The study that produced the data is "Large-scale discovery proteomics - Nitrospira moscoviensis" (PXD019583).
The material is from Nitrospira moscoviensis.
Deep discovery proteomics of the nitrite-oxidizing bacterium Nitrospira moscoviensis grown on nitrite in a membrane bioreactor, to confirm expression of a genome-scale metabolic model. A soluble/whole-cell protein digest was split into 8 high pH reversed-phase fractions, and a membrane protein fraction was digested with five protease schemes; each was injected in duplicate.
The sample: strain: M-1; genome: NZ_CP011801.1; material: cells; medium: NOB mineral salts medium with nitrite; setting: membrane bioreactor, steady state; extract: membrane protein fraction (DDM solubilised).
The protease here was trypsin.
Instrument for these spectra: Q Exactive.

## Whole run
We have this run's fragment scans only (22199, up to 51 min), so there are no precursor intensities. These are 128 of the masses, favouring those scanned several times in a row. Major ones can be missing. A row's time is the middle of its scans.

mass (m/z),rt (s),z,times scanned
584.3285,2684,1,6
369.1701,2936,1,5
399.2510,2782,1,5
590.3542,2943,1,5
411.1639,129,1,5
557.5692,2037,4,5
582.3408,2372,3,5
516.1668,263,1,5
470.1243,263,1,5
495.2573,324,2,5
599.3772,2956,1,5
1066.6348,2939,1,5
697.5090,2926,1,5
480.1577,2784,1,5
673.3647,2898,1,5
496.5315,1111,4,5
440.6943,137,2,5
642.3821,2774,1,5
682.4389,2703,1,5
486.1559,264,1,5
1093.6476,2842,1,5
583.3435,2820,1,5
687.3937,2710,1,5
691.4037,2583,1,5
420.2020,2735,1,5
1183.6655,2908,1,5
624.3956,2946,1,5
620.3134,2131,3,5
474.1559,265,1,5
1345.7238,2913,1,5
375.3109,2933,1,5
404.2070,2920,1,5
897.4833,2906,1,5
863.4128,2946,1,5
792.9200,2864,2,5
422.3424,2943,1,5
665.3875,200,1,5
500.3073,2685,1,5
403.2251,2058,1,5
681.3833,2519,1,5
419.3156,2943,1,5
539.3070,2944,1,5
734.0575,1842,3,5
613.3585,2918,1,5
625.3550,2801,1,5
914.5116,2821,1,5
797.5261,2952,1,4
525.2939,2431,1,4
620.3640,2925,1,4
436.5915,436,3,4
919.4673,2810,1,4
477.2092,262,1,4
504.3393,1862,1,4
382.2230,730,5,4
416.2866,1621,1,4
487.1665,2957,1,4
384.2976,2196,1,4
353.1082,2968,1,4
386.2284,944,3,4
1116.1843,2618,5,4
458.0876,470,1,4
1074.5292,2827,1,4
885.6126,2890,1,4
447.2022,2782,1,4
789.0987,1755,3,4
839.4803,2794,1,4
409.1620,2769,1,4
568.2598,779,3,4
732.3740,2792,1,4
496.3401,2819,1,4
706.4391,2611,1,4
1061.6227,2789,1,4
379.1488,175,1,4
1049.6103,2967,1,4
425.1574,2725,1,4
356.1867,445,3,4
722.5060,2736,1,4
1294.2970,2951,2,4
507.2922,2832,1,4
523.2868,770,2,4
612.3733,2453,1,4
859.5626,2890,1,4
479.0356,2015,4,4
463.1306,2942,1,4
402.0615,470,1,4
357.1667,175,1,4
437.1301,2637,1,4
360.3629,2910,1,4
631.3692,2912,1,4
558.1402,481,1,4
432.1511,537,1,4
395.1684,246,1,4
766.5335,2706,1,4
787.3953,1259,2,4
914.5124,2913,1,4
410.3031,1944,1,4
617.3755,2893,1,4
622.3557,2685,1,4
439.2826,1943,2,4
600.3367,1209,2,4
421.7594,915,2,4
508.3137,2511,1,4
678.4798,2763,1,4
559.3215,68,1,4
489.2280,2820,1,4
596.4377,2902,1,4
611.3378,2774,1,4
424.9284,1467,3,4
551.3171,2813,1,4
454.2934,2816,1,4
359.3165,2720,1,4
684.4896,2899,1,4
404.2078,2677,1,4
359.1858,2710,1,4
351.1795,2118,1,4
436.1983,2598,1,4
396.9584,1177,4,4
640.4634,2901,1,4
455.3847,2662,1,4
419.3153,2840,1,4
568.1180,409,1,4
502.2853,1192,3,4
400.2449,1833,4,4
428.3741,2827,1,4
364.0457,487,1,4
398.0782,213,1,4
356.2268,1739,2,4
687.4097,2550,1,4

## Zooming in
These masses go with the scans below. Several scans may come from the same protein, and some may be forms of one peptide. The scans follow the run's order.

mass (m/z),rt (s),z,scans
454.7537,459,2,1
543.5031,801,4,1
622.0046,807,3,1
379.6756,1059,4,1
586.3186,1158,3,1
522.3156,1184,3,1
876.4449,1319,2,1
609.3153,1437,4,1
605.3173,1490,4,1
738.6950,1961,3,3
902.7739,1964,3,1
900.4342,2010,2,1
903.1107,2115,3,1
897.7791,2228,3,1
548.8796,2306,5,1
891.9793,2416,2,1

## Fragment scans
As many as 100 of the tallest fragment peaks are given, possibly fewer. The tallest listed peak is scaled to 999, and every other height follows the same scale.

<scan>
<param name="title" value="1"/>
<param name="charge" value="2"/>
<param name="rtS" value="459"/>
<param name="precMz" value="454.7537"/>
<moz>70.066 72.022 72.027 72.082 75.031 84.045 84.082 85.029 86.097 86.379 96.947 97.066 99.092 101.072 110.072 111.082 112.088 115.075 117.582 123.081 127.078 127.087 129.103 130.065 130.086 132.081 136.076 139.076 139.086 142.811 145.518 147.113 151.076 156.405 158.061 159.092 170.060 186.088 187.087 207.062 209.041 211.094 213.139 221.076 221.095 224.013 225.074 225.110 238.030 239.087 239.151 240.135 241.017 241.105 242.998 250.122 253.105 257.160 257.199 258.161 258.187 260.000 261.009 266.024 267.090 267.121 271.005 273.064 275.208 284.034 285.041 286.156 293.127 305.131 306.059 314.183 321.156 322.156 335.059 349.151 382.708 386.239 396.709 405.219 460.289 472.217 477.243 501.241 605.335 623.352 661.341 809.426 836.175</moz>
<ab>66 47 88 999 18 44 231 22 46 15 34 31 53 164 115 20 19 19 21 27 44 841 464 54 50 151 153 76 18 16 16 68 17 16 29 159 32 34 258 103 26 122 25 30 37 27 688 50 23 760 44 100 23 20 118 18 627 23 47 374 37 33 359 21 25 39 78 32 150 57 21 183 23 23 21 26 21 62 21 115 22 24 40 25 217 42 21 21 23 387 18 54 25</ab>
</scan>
Possible sequences:
* VWYGQKK - 98%
Annotation: Imm-V (72.082); Imm-Q-NH3 (84.045); Imm-K-NH3 (84.082); Imm-Q (101.072); y(1)-H2O (129.103); y(1)-NH3 (130.086); Imm-Y (136.076); y(1) (147.113); Imm-W (159.092); y(2)-H2O (257.199); a(2) (258.161); y(2) (275.208); b(2) (286.156); int. GQK (314.183); int. YGQ (349.151); y(3)-NH3 (386.239); y(6)-NH3 2+ (396.709); y(6) 2+ (405.219); y(4) (460.289); int. YGQK (477.243); y(5) (623.352); y(6) (809.426)

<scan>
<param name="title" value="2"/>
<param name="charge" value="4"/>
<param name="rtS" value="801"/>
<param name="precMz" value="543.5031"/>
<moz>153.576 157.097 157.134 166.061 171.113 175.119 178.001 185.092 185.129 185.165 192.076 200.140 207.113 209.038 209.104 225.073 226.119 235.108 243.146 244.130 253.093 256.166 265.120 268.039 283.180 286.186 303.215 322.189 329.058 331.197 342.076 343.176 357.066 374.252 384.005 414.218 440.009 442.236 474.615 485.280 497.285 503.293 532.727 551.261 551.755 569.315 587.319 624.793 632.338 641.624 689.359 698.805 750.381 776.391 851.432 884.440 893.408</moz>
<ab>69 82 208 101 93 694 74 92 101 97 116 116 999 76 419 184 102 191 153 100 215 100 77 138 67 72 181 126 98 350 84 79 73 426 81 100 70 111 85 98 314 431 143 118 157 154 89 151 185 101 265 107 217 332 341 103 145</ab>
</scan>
Possible sequences:
* IAHDTERDYFM[+15.9949]SGEEAKR - 99%
Annotation: a(2) (157.134); y(1) (175.119); b(2) (185.129); y(4)-H2O 2+ (243.146); y(2)-NH3 (286.186); y(2) (303.215); b(3) (322.189); y(3) (374.252); y(4)-H2O (485.280); y(4) (503.293); b(9) 2+ (551.261); b(10) 2+ (624.793); y(5) (632.338); y(6) (689.359); y(7) (776.391)
Probably mixed in: SFTYQQPSK (2+, m/z 543.27): b(2) (235.108); y(3) (331.197); y(5) (587.319); y(6) (750.381); y(7) (851.432)

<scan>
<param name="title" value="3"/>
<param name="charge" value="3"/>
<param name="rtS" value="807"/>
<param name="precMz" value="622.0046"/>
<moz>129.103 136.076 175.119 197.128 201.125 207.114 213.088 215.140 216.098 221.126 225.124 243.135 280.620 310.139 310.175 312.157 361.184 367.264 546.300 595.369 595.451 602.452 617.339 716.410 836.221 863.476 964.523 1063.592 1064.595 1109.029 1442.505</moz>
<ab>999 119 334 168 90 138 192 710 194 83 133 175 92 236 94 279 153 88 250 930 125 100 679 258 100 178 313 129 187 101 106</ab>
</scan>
Possible sequences:
* ELTNSQKVTFVAGKGER - 99%
Annotation: y(1) (175.119); int. VT (201.125); a(2) (215.140); int. TN (216.098); b(2)-H2O (225.124); b(2) (243.135); y(3) (361.184); y(5) (546.300); y(6) (617.339); y(7) (716.410); y(8) (863.476); y(9) (964.523); y(10) (1063.592)

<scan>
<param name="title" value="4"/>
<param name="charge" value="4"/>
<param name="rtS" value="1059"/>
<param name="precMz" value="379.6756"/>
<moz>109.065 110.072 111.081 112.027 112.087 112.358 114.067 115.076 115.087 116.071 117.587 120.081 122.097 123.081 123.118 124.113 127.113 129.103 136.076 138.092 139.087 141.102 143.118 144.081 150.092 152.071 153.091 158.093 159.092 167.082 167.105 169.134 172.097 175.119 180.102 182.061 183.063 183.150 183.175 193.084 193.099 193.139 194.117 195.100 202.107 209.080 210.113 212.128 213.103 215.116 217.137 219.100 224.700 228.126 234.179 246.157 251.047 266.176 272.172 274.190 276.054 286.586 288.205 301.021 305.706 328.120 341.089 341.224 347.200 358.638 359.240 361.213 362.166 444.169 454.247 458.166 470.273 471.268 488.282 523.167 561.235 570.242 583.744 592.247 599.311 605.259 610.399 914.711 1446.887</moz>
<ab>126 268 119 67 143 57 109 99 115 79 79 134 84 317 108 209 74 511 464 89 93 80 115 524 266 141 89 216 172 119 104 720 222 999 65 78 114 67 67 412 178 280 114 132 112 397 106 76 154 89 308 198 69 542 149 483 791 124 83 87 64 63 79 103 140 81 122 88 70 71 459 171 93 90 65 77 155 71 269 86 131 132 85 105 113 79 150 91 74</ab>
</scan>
Possible sequences: no reliable match

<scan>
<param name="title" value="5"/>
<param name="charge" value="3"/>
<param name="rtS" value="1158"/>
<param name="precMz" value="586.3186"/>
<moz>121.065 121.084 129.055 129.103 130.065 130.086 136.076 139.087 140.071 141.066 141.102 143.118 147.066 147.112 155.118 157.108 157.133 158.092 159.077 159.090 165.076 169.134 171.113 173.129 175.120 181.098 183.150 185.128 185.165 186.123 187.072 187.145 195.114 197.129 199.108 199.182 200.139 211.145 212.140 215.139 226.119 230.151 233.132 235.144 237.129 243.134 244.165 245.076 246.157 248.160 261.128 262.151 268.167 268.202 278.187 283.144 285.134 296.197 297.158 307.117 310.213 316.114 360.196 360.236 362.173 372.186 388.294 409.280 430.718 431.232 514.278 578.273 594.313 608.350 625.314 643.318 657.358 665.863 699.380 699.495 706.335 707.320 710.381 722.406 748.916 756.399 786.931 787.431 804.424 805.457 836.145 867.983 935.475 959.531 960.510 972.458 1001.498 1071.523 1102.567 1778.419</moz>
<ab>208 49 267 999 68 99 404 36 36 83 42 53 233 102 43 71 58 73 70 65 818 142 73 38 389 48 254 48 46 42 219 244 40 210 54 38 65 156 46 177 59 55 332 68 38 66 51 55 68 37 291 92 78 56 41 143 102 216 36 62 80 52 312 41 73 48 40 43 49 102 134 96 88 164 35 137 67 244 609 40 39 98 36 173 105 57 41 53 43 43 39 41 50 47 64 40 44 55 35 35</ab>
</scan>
Possible sequences:
* M[+15.9949]LVPIVVEQTNRGER - 99%
Annotation: y(1)-H2O (157.108); y(1)-NH3 (158.092); y(1) (175.120); y(3) 2+ (181.098); b(2)-CH4SO (197.129); a(2) (233.132); b(2) (261.128); b(3)-CH4SO (296.197); int. LVP (310.213); b(3) (360.196); int. VPIV (409.280); y(7) 2+ (430.718); y(10) 2+ (594.313); y(12) 2+ (699.380); y(13) 2+ (748.916); y(14) 2+ (805.457); y(8)-NH3 (972.458); y(9)-NH3 (1071.523)
Probably mixed in: TKPTYVGGMLEM[+15.9949]ANAR (3+, m/z 585.63): b(2) (230.151); y(2) (246.157); y(5) (578.273); y(6) (707.320); b(8) (804.424); b(9) (935.475)

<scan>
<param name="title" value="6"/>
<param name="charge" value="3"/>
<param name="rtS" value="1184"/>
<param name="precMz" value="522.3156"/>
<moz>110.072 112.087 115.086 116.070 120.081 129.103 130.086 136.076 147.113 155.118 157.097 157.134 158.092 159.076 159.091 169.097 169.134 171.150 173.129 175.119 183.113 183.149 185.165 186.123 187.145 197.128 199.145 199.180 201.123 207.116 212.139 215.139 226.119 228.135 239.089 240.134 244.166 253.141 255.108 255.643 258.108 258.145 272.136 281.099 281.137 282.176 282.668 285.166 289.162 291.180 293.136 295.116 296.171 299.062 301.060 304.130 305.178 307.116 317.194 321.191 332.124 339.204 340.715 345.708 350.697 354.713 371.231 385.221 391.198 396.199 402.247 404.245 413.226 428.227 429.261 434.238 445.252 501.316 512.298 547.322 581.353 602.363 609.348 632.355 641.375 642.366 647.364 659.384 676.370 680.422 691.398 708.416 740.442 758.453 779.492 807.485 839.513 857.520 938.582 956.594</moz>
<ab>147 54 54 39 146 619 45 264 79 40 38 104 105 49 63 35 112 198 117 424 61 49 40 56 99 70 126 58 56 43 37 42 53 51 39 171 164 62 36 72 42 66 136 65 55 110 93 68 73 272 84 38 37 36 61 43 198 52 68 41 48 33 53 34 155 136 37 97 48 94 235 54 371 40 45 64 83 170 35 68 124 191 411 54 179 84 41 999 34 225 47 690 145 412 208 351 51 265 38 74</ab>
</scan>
Possible sequences:
* QRQPVVVVGTVLNR - 95%
Annotation: Imm-R-NH3 (112.087); int. VG-CO (129.103); int. VG (157.097); y(1)-NH3 (158.092); int. GT (159.076); int. PV-CO (169.134); int. VV-CO (171.150); int. TV-CO (173.129); y(1) (175.119); int. TV-H2O (183.113); int. PV (197.128); int. VV (199.145); int. TV (201.123); b(3) 2+ (207.116); int. QP (226.119); int. LN (228.135); int. VGT-H2O (240.134); b(4) 2+ (255.643); int. VGT (258.145); y(2)-NH3 (272.136); b(2) (285.166); y(2) (289.162); b(5)-H2O 2+ (296.171); b(5) 2+ (305.178); y(6)-H2O 2+ (321.191); b(6)-H2O 2+ (345.708); b(6) 2+ (354.713); int. GTVL (371.231); y(3)-NH3 (385.221); b(3)-NH3 (396.199); y(3) (402.247); b(7) 2+ (404.245); b(3) (413.226); y(8) 2+ (429.261); y(4) (501.316); a(5) (581.353); y(5) (602.363); b(5) (609.348); y(6)-H2O (641.375); y(6) (659.384); a(6) (680.422); b(6) (708.416); y(7)-H2O (740.442); y(7) (758.453); a(7) (779.492); b(7) (807.485); y(8)-H2O (839.513); y(8) (857.520); y(9)-H2O (938.582); y(9) (956.594)

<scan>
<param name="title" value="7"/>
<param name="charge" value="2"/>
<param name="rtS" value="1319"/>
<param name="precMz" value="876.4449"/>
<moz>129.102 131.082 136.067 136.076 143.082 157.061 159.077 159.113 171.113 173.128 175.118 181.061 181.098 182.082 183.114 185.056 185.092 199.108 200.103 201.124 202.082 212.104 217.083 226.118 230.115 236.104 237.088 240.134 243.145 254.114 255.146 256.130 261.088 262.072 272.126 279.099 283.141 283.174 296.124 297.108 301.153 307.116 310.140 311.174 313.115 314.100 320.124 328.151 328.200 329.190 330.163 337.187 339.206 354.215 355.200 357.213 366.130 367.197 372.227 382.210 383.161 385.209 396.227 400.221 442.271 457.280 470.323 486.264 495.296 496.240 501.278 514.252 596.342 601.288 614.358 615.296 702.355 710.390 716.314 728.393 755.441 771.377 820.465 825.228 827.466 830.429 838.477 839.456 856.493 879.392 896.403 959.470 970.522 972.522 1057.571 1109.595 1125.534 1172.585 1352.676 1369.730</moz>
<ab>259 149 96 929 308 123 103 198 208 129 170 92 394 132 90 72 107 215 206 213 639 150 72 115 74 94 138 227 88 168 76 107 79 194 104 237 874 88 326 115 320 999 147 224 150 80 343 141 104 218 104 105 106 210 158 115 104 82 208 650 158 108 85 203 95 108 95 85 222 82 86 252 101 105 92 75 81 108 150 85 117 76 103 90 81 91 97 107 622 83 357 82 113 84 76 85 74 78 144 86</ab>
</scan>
Possible sequences:
* AAGTVLNKTPSSLESNY - 99%
Annotation: Imm-Y (136.076); b(2) (143.082); y(1) (182.082); b(3) (200.103); int. AGT-H2O (212.104); int. AGT (230.115); int. PSS-H2O (254.114); int. PSS (272.126); y(2)-NH3 (279.099); b(4)-H2O (283.141); y(2) (296.124); b(4) (301.153); y(3)-NH3 (366.130); a(5) (372.227); b(5)-H2O (382.210); y(3) (383.161); int. PSSL (385.209); b(5) (400.221); int. LNKT (457.280); b(6)-H2O (495.296); int. PSSLE (514.252); int. PSSLES (601.288); b(8) (755.441); b(9)-H2O (838.477); b(9)-NH3 (839.456); b(9) (856.493); y(8) (896.403); b(12)-H2O (1109.595); y(10) (1125.534); y(12) (1352.676); b(14) (1369.730)

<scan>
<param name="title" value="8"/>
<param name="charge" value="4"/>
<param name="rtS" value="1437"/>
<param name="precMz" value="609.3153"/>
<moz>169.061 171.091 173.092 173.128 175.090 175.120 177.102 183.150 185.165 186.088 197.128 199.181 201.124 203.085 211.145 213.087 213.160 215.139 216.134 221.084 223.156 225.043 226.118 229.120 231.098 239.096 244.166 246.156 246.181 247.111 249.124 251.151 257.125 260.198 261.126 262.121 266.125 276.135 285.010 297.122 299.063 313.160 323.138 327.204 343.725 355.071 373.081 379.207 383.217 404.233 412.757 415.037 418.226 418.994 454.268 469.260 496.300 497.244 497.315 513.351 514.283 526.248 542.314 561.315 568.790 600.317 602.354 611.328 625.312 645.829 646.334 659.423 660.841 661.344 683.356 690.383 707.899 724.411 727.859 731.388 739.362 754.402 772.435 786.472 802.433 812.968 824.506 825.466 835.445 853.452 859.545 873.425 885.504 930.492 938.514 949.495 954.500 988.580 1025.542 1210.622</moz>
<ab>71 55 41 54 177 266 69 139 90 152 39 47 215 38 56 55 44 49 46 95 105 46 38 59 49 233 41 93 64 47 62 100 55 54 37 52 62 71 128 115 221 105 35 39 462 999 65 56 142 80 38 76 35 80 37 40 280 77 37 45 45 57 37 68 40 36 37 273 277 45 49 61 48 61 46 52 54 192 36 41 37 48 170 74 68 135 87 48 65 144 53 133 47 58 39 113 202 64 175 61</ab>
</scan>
Possible sequences:
* VM[+15.9949]IHQPLGGFQGQATEIDIHAR - 99%
Annotation: y(1) (175.120); y(2) (246.156); b(2) (247.111); int. GQA (257.125); int. GGF (262.121); b(5) 2+ (313.160); int. IHQ (379.207); y(3) (383.217); b(7) 2+ (418.226); y(4) (496.300); int. M[+15.9949]IHQ (526.248); b(5)-CH4SO (561.315); y(10)-NH3 2+ (568.790); int. PLGGFQ (600.317); y(5) (611.328); b(5) (625.312); y(12)-H2O 2+ (660.841); y(12)-H2O 2+ 13C (661.344); y(6) (724.411); b(7) (835.445); y(7) (853.452); b(9) (949.495); y(8) (954.500); y(9) (1025.542); y(11) (1210.622)

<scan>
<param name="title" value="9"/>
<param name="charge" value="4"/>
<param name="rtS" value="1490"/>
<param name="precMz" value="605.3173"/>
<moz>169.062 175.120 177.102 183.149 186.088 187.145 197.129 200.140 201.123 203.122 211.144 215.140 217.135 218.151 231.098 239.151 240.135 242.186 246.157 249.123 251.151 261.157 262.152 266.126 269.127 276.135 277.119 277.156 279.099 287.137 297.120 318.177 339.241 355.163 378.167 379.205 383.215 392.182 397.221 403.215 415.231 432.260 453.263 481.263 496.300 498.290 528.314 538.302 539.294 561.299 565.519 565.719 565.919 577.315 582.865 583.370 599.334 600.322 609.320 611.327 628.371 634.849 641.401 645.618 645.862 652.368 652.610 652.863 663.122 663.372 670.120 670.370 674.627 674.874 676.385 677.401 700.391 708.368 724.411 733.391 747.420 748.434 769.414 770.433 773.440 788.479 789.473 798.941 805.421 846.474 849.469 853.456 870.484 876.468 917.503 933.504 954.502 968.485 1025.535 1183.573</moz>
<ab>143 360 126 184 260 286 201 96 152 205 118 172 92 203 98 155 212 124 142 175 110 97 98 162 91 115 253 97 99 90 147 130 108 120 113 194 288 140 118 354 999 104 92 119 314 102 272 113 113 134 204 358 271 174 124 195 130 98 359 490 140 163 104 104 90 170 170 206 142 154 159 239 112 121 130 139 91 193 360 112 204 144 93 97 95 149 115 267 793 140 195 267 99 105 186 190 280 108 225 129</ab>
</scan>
Against scan 8, the neutral mass is about 15.99 Da lighter. Shared peaks include scan 8's y(2), y(3), y(4), y(5), y(6), y(7), y(8) and y(9). Moved by the same mass: scan 8's b(5) to 609.320, b(9) to 933.504.
Possible sequences:
* VMIHQPLGGFQGQATEIDIHAR - 99%
Annotation: y(1) (175.120); a(2) (203.122); y(2) (246.157); y(3) (383.215); a(4) (453.263); b(4) (481.263); y(4) (496.300); b(5) (609.320); y(5) (611.327); y(6) (724.411); y(7) (853.456); b(9) (933.504); y(8) (954.502); y(9) (1025.535)

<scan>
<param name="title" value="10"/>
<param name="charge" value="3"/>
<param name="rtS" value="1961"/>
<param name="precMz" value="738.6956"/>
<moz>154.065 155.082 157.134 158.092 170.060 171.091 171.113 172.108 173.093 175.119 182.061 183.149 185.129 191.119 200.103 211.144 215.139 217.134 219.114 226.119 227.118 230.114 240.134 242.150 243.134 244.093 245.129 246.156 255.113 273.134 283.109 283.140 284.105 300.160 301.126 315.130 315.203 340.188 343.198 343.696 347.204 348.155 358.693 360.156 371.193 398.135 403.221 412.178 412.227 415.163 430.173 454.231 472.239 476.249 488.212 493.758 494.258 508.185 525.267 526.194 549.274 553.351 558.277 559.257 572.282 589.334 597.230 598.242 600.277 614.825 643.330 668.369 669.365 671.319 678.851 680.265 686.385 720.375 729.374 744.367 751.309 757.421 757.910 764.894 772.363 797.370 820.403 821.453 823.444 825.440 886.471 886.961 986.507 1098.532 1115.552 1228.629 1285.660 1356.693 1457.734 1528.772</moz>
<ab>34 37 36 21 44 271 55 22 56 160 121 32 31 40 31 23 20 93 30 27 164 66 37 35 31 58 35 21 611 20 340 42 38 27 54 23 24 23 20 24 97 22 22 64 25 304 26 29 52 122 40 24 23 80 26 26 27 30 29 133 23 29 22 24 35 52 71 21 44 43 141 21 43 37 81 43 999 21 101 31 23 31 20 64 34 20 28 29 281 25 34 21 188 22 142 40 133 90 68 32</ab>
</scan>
Possible sequences: none found

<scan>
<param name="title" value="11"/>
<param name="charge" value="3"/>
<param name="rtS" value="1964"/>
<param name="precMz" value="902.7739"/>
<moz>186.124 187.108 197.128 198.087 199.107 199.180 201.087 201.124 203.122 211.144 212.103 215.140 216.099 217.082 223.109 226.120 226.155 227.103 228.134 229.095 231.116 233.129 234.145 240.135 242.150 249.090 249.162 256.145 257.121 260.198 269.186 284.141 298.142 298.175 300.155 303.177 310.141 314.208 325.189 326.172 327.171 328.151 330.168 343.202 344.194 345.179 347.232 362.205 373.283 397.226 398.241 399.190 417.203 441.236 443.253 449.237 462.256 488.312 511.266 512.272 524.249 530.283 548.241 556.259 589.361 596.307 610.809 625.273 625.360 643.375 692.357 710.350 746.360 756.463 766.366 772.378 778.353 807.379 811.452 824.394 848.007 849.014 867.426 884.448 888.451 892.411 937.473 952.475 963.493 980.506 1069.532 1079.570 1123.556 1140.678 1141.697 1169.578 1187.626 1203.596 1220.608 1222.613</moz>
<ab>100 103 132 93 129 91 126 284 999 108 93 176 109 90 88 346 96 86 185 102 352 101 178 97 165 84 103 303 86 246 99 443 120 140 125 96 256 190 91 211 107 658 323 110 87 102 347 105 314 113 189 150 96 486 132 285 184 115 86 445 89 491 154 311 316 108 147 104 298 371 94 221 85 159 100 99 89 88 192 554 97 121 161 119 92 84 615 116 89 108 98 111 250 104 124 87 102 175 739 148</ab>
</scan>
Possible sequences:
* MVAETM[+15.9949]VKESLSYPWLNNFSQSK isolated at M+1 - 95%
Annotation: a(2) (203.122); b(2) (231.116); y(2) (234.145); b(3)-H2O (284.141); int. VAE (300.155); int. ESL (330.168); y(3)-H2O (344.194); y(3)-NH3 (345.179); y(3) (362.205); int. PWL (397.226); y(4) (449.237); int. PWLN (511.266); int. PWLN 13C (512.272); y(5) (596.307); y(10) 2+ (610.809); y(6) (710.350); int. PWLNNF (772.378); b(7) (778.353); y(7) (824.394); y(8) (937.473); y(9) (1123.556); y(10)-NH3 (1203.596); y(10) (1220.608)

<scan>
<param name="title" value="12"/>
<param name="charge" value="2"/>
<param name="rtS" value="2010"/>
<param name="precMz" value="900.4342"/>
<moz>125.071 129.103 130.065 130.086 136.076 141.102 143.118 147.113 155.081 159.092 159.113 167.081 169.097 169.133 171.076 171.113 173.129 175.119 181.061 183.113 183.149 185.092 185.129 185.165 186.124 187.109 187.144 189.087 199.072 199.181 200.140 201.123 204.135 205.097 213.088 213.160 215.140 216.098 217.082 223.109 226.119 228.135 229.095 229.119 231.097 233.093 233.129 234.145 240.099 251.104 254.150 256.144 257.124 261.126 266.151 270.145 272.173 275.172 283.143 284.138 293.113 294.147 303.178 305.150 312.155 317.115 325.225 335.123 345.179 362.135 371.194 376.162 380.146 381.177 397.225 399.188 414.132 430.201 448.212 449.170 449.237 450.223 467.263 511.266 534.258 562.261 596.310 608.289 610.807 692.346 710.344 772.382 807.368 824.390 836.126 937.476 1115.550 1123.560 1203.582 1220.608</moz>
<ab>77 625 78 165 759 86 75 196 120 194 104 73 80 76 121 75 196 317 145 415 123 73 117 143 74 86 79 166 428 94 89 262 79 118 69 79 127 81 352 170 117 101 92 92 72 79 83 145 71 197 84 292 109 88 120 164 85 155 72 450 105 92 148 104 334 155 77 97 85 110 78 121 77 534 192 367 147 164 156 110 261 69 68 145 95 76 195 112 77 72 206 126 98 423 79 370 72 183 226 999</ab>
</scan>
Possible sequences:
* ESLSYPWLNNFSQSK - 99%
Annotation: y(1)-H2O (129.103); y(1)-NH3 (130.086); Imm-Y (136.076); y(1) (147.113); Imm-W (159.092); a(2) (189.087); b(2)-H2O (199.072); b(2) (217.082); y(2) (234.145); b(3)-H2O (312.155); y(3)-NH3 (345.179); int. NNF (376.162); int. PWL (397.225); b(4)-H2O (399.188); y(4) (449.237); int. PWLN (511.266); y(5) (596.310); y(10) 2+ (610.807); y(11) 2+ (692.346); y(6) (710.344); int. PWLNNF (772.382); y(7)-NH3 (807.368); y(7) (824.390); y(8) (937.476); y(9) (1123.560); y(10)-NH3 (1203.582); y(10) (1220.608)

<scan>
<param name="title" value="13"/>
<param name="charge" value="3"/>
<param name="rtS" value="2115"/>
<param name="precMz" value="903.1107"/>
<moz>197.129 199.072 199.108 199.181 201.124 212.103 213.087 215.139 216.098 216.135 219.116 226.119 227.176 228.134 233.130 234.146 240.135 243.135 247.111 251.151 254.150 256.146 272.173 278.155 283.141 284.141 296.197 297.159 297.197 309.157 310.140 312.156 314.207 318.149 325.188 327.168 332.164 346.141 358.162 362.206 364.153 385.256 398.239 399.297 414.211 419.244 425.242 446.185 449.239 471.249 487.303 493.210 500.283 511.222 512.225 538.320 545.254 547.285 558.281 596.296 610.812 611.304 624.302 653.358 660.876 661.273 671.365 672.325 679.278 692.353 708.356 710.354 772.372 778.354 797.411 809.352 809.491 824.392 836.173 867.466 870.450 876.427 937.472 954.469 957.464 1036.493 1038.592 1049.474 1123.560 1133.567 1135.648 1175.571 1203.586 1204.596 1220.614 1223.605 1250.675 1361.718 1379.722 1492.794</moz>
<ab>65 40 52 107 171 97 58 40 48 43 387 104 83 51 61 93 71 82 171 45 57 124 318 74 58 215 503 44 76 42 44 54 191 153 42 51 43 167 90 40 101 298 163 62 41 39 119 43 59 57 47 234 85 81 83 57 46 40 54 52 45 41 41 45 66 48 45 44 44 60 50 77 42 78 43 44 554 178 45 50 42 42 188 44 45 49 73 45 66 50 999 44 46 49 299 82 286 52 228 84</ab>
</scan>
Possible sequences:
* M[+15.9949]VAETMVKESLSYPWLNNFSQSK isolated at M+2 - 99%
Annotation: y(2)-H2O (216.135); a(2) (219.116); y(2) (234.146); b(2) (247.111); b(3)-CH4SO (254.150); b(3) (318.149); y(3) (362.206); y(4) (449.239); y(5) (596.296); y(10) 2+ (610.812); b(6)-H2O (661.273); b(6) (679.278); y(6) (710.354); b(7) (778.354); y(7) (824.392); y(8) (937.472); y(9) (1123.560); y(10)-NH3 (1203.586); y(10)-NH3 13C (1204.596); y(10) (1220.614)

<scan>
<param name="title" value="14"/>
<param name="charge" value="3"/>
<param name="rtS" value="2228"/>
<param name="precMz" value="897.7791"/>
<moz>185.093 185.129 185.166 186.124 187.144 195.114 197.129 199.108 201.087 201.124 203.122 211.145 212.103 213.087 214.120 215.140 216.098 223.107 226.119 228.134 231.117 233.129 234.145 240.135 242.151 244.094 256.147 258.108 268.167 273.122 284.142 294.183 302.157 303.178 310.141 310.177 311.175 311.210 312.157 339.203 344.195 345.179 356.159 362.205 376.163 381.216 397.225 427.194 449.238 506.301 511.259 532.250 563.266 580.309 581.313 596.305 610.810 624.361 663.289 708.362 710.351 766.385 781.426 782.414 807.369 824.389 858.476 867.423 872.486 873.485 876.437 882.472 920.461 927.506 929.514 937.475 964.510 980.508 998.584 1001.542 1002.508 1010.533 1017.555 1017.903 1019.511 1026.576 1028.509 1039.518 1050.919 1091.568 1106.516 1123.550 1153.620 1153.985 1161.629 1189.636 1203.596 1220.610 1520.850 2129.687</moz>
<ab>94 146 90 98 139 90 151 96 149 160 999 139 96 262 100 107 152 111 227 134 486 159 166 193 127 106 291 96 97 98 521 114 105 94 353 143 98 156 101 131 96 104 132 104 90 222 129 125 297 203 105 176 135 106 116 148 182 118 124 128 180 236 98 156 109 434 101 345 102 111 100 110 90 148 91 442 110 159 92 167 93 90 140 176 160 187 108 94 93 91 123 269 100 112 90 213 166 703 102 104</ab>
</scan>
Possible sequences:
* MVAETMVKESLSYPWLNNFSQSK isolated at M+2 - 99%
Annotation: a(2) (203.122); b(2) (231.117); y(2) (234.145); b(3)-H2O (284.142); b(3) (302.157); y(3)-H2O (344.195); y(3)-NH3 (345.179); y(3) (362.205); int. NNF (376.163); int. PWL (397.225); y(4) (449.238); b(5) (532.250); y(5) (596.305); y(10) 2+ (610.810); b(6) (663.289); y(6) (710.351); y(7)-NH3 (807.369); y(7) (824.389); y(8)-NH3 (920.461); y(8) (937.475); b(10) (1106.516); y(9) (1123.550); y(10)-NH3 (1203.596); y(10) (1220.610)

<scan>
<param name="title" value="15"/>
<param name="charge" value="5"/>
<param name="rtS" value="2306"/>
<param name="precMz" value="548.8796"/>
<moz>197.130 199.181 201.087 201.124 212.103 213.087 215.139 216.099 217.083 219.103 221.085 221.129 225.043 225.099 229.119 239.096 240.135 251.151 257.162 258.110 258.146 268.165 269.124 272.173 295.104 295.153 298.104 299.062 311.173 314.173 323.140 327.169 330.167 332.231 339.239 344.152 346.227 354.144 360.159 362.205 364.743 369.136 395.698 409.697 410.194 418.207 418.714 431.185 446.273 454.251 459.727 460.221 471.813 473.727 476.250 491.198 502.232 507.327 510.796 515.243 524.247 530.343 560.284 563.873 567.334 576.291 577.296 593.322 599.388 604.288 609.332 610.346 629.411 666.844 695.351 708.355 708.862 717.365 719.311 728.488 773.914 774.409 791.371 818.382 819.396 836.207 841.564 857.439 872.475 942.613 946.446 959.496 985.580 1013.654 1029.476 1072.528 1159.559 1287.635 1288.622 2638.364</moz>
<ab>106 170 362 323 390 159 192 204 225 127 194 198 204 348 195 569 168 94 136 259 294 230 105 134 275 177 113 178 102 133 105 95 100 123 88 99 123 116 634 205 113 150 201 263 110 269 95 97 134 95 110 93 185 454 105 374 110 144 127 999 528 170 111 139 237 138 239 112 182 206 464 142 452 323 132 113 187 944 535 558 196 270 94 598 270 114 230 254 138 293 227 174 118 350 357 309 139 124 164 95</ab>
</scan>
Possible sequences:
* SHEHIDVQTFITDLERELTNSQK - 99%
Annotation: b(2) (225.099); y(2)-H2O (257.162); y(2)-NH3 (258.146); int. ITD (330.167); b(3) (354.144); b(6) 2+ (360.159); y(3) (362.205); b(7) 2+ (409.697); b(8) 2+ (473.727); y(4) (476.250); b(4) (491.198); b(9)-H2O 2+ (515.243); b(9) 2+ (524.247); a(5) (576.291); y(5) (577.296); b(5) (604.288); y(10) 2+ (609.332); y(11) 2+ (666.844); y(12)-H2O 2+ (708.355); y(12)-NH3 2+ (708.862); y(12) 2+ (717.365); b(6) (719.311); y(13) 2+ (773.914); y(13) 2+ 13C (774.409); b(7) (818.382); b(8) (946.446); b(9)-H2O (1029.476); b(22)-H2O 2+ (1288.622)

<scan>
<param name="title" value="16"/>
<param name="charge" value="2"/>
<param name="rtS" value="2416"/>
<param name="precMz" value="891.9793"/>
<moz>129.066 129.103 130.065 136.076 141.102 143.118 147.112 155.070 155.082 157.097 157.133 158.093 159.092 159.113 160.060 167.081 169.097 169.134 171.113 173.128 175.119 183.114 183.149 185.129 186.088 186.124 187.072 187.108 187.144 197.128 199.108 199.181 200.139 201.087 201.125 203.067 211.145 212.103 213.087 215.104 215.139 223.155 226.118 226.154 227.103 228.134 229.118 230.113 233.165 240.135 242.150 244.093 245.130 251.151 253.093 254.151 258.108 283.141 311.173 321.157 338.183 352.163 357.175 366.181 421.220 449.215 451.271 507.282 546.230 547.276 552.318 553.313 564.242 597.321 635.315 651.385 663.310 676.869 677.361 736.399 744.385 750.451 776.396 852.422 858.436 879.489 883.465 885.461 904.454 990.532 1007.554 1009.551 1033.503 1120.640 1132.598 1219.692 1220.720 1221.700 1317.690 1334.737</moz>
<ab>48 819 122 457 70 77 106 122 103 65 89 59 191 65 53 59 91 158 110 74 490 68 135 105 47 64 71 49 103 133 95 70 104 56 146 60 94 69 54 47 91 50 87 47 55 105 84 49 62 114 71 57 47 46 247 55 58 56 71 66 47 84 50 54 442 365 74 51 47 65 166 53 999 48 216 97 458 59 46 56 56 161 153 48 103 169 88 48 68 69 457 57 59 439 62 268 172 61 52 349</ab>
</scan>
Possible sequences:
* [-17.0265]-QSLHDVIQEVVTLYR - 99%
Annotation: Imm-Y (136.076); y(1)-NH3 (158.093); int. SL-CO (173.128); y(1) (175.119); int. SL-H2O (183.114); int. DV-CO (187.108); int. TL-CO (187.144); int. TL-H2O (197.128); int. SL (201.125); int. DV (215.104); int. TL (215.139); int. LH-CO (223.155); int. EV (229.118); int. QE-CO (230.113); int. IQ (242.150); int. LH (251.151); int. HD (253.093); int. QE (258.108); y(2)-NH3 (321.157); y(2) (338.183); int. HDV (352.163); int. QEV (357.175); int. LHD (366.181); a(4) (421.220); b(4) (449.215); y(3) (451.271); b(5)-H2O (546.230); y(4) (552.318); b(5) (564.242); a(6) (635.315); y(5) (651.385); b(6) (663.310); y(12) 2+ (736.399); y(6) (750.451); b(7) (776.396); y(7) (879.489); p-NH3 2+ (883.465); b(8) (904.454); y(8)-NH3 (990.532); y(8) (1007.554); b(9) (1033.503); y(9) (1120.640); y(11) (1334.737)

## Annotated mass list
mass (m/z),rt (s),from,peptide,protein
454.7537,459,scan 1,VWYGQKK,Penicillin-binding protein activator LpoB (A0A0K2GF46)
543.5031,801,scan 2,IAHDTERDYFM[+15.9949]SGEEAKR,clpP
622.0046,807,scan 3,ELTNSQKVTFVAGKGER,Penicillin-binding protein activator LpoB (A0A0K2GF46)
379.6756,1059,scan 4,unassigned,-
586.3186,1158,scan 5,M[+15.9949]LVPIVVEQTNRGER,clpP
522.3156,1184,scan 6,QRQPVVVVGTVLNR,Penicillin-binding protein activator LpoB (A0A0K2GF46)
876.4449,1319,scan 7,AAGTVLNKTPSSLESNY,HD/PDEase domain-containing protein (A0A0K2GH56)
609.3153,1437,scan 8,VM[+15.9949]IHQPLGGFQGQATEIDIHAR,clpP
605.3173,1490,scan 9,VMIHQPLGGFQGQATEIDIHAR,clpP
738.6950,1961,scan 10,unassigned,-
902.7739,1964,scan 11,MVAETM[+15.9949]VKESLSYPWLNNFSQSK isolated at M+1,Penicillin-binding protein activator LpoB (A0A0K2GF46)
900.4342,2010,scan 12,ESLSYPWLNNFSQSK,Penicillin-binding protein activator LpoB (A0A0K2GF46)
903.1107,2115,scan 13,M[+15.9949]VAETMVKESLSYPWLNNFSQSK isolated at M+2,Penicillin-binding protein activator LpoB (A0A0K2GF46)
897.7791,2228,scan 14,MVAETMVKESLSYPWLNNFSQSK isolated at M+2,Penicillin-binding protein activator LpoB (A0A0K2GF46)
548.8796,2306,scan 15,SHEHIDVQTFITDLERELTNSQK,Penicillin-binding protein activator LpoB (A0A0K2GF46)
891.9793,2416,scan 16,[-17.0265]-QSLHDVIQEVVTLYR,histidine kinase (A0A0K2G9B4)

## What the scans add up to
- Scans 1, 3, 6, 11, 12, 13, 14 and 15: 6 peptides of Penicillin-binding protein activator LpoB (NITMOv2_3177, A0A0K2GF46). These scans cover residues 50-119 and 185-191 of its 203 residues.
- Scans 2, 5, 8 and 9: 3 peptides of ATP-dependent Clp protease proteolytic subunit (clpP, A0A0K2G6Z7). These scans cover residues 1-15, 119-140 and 164-181 of its 210 residues.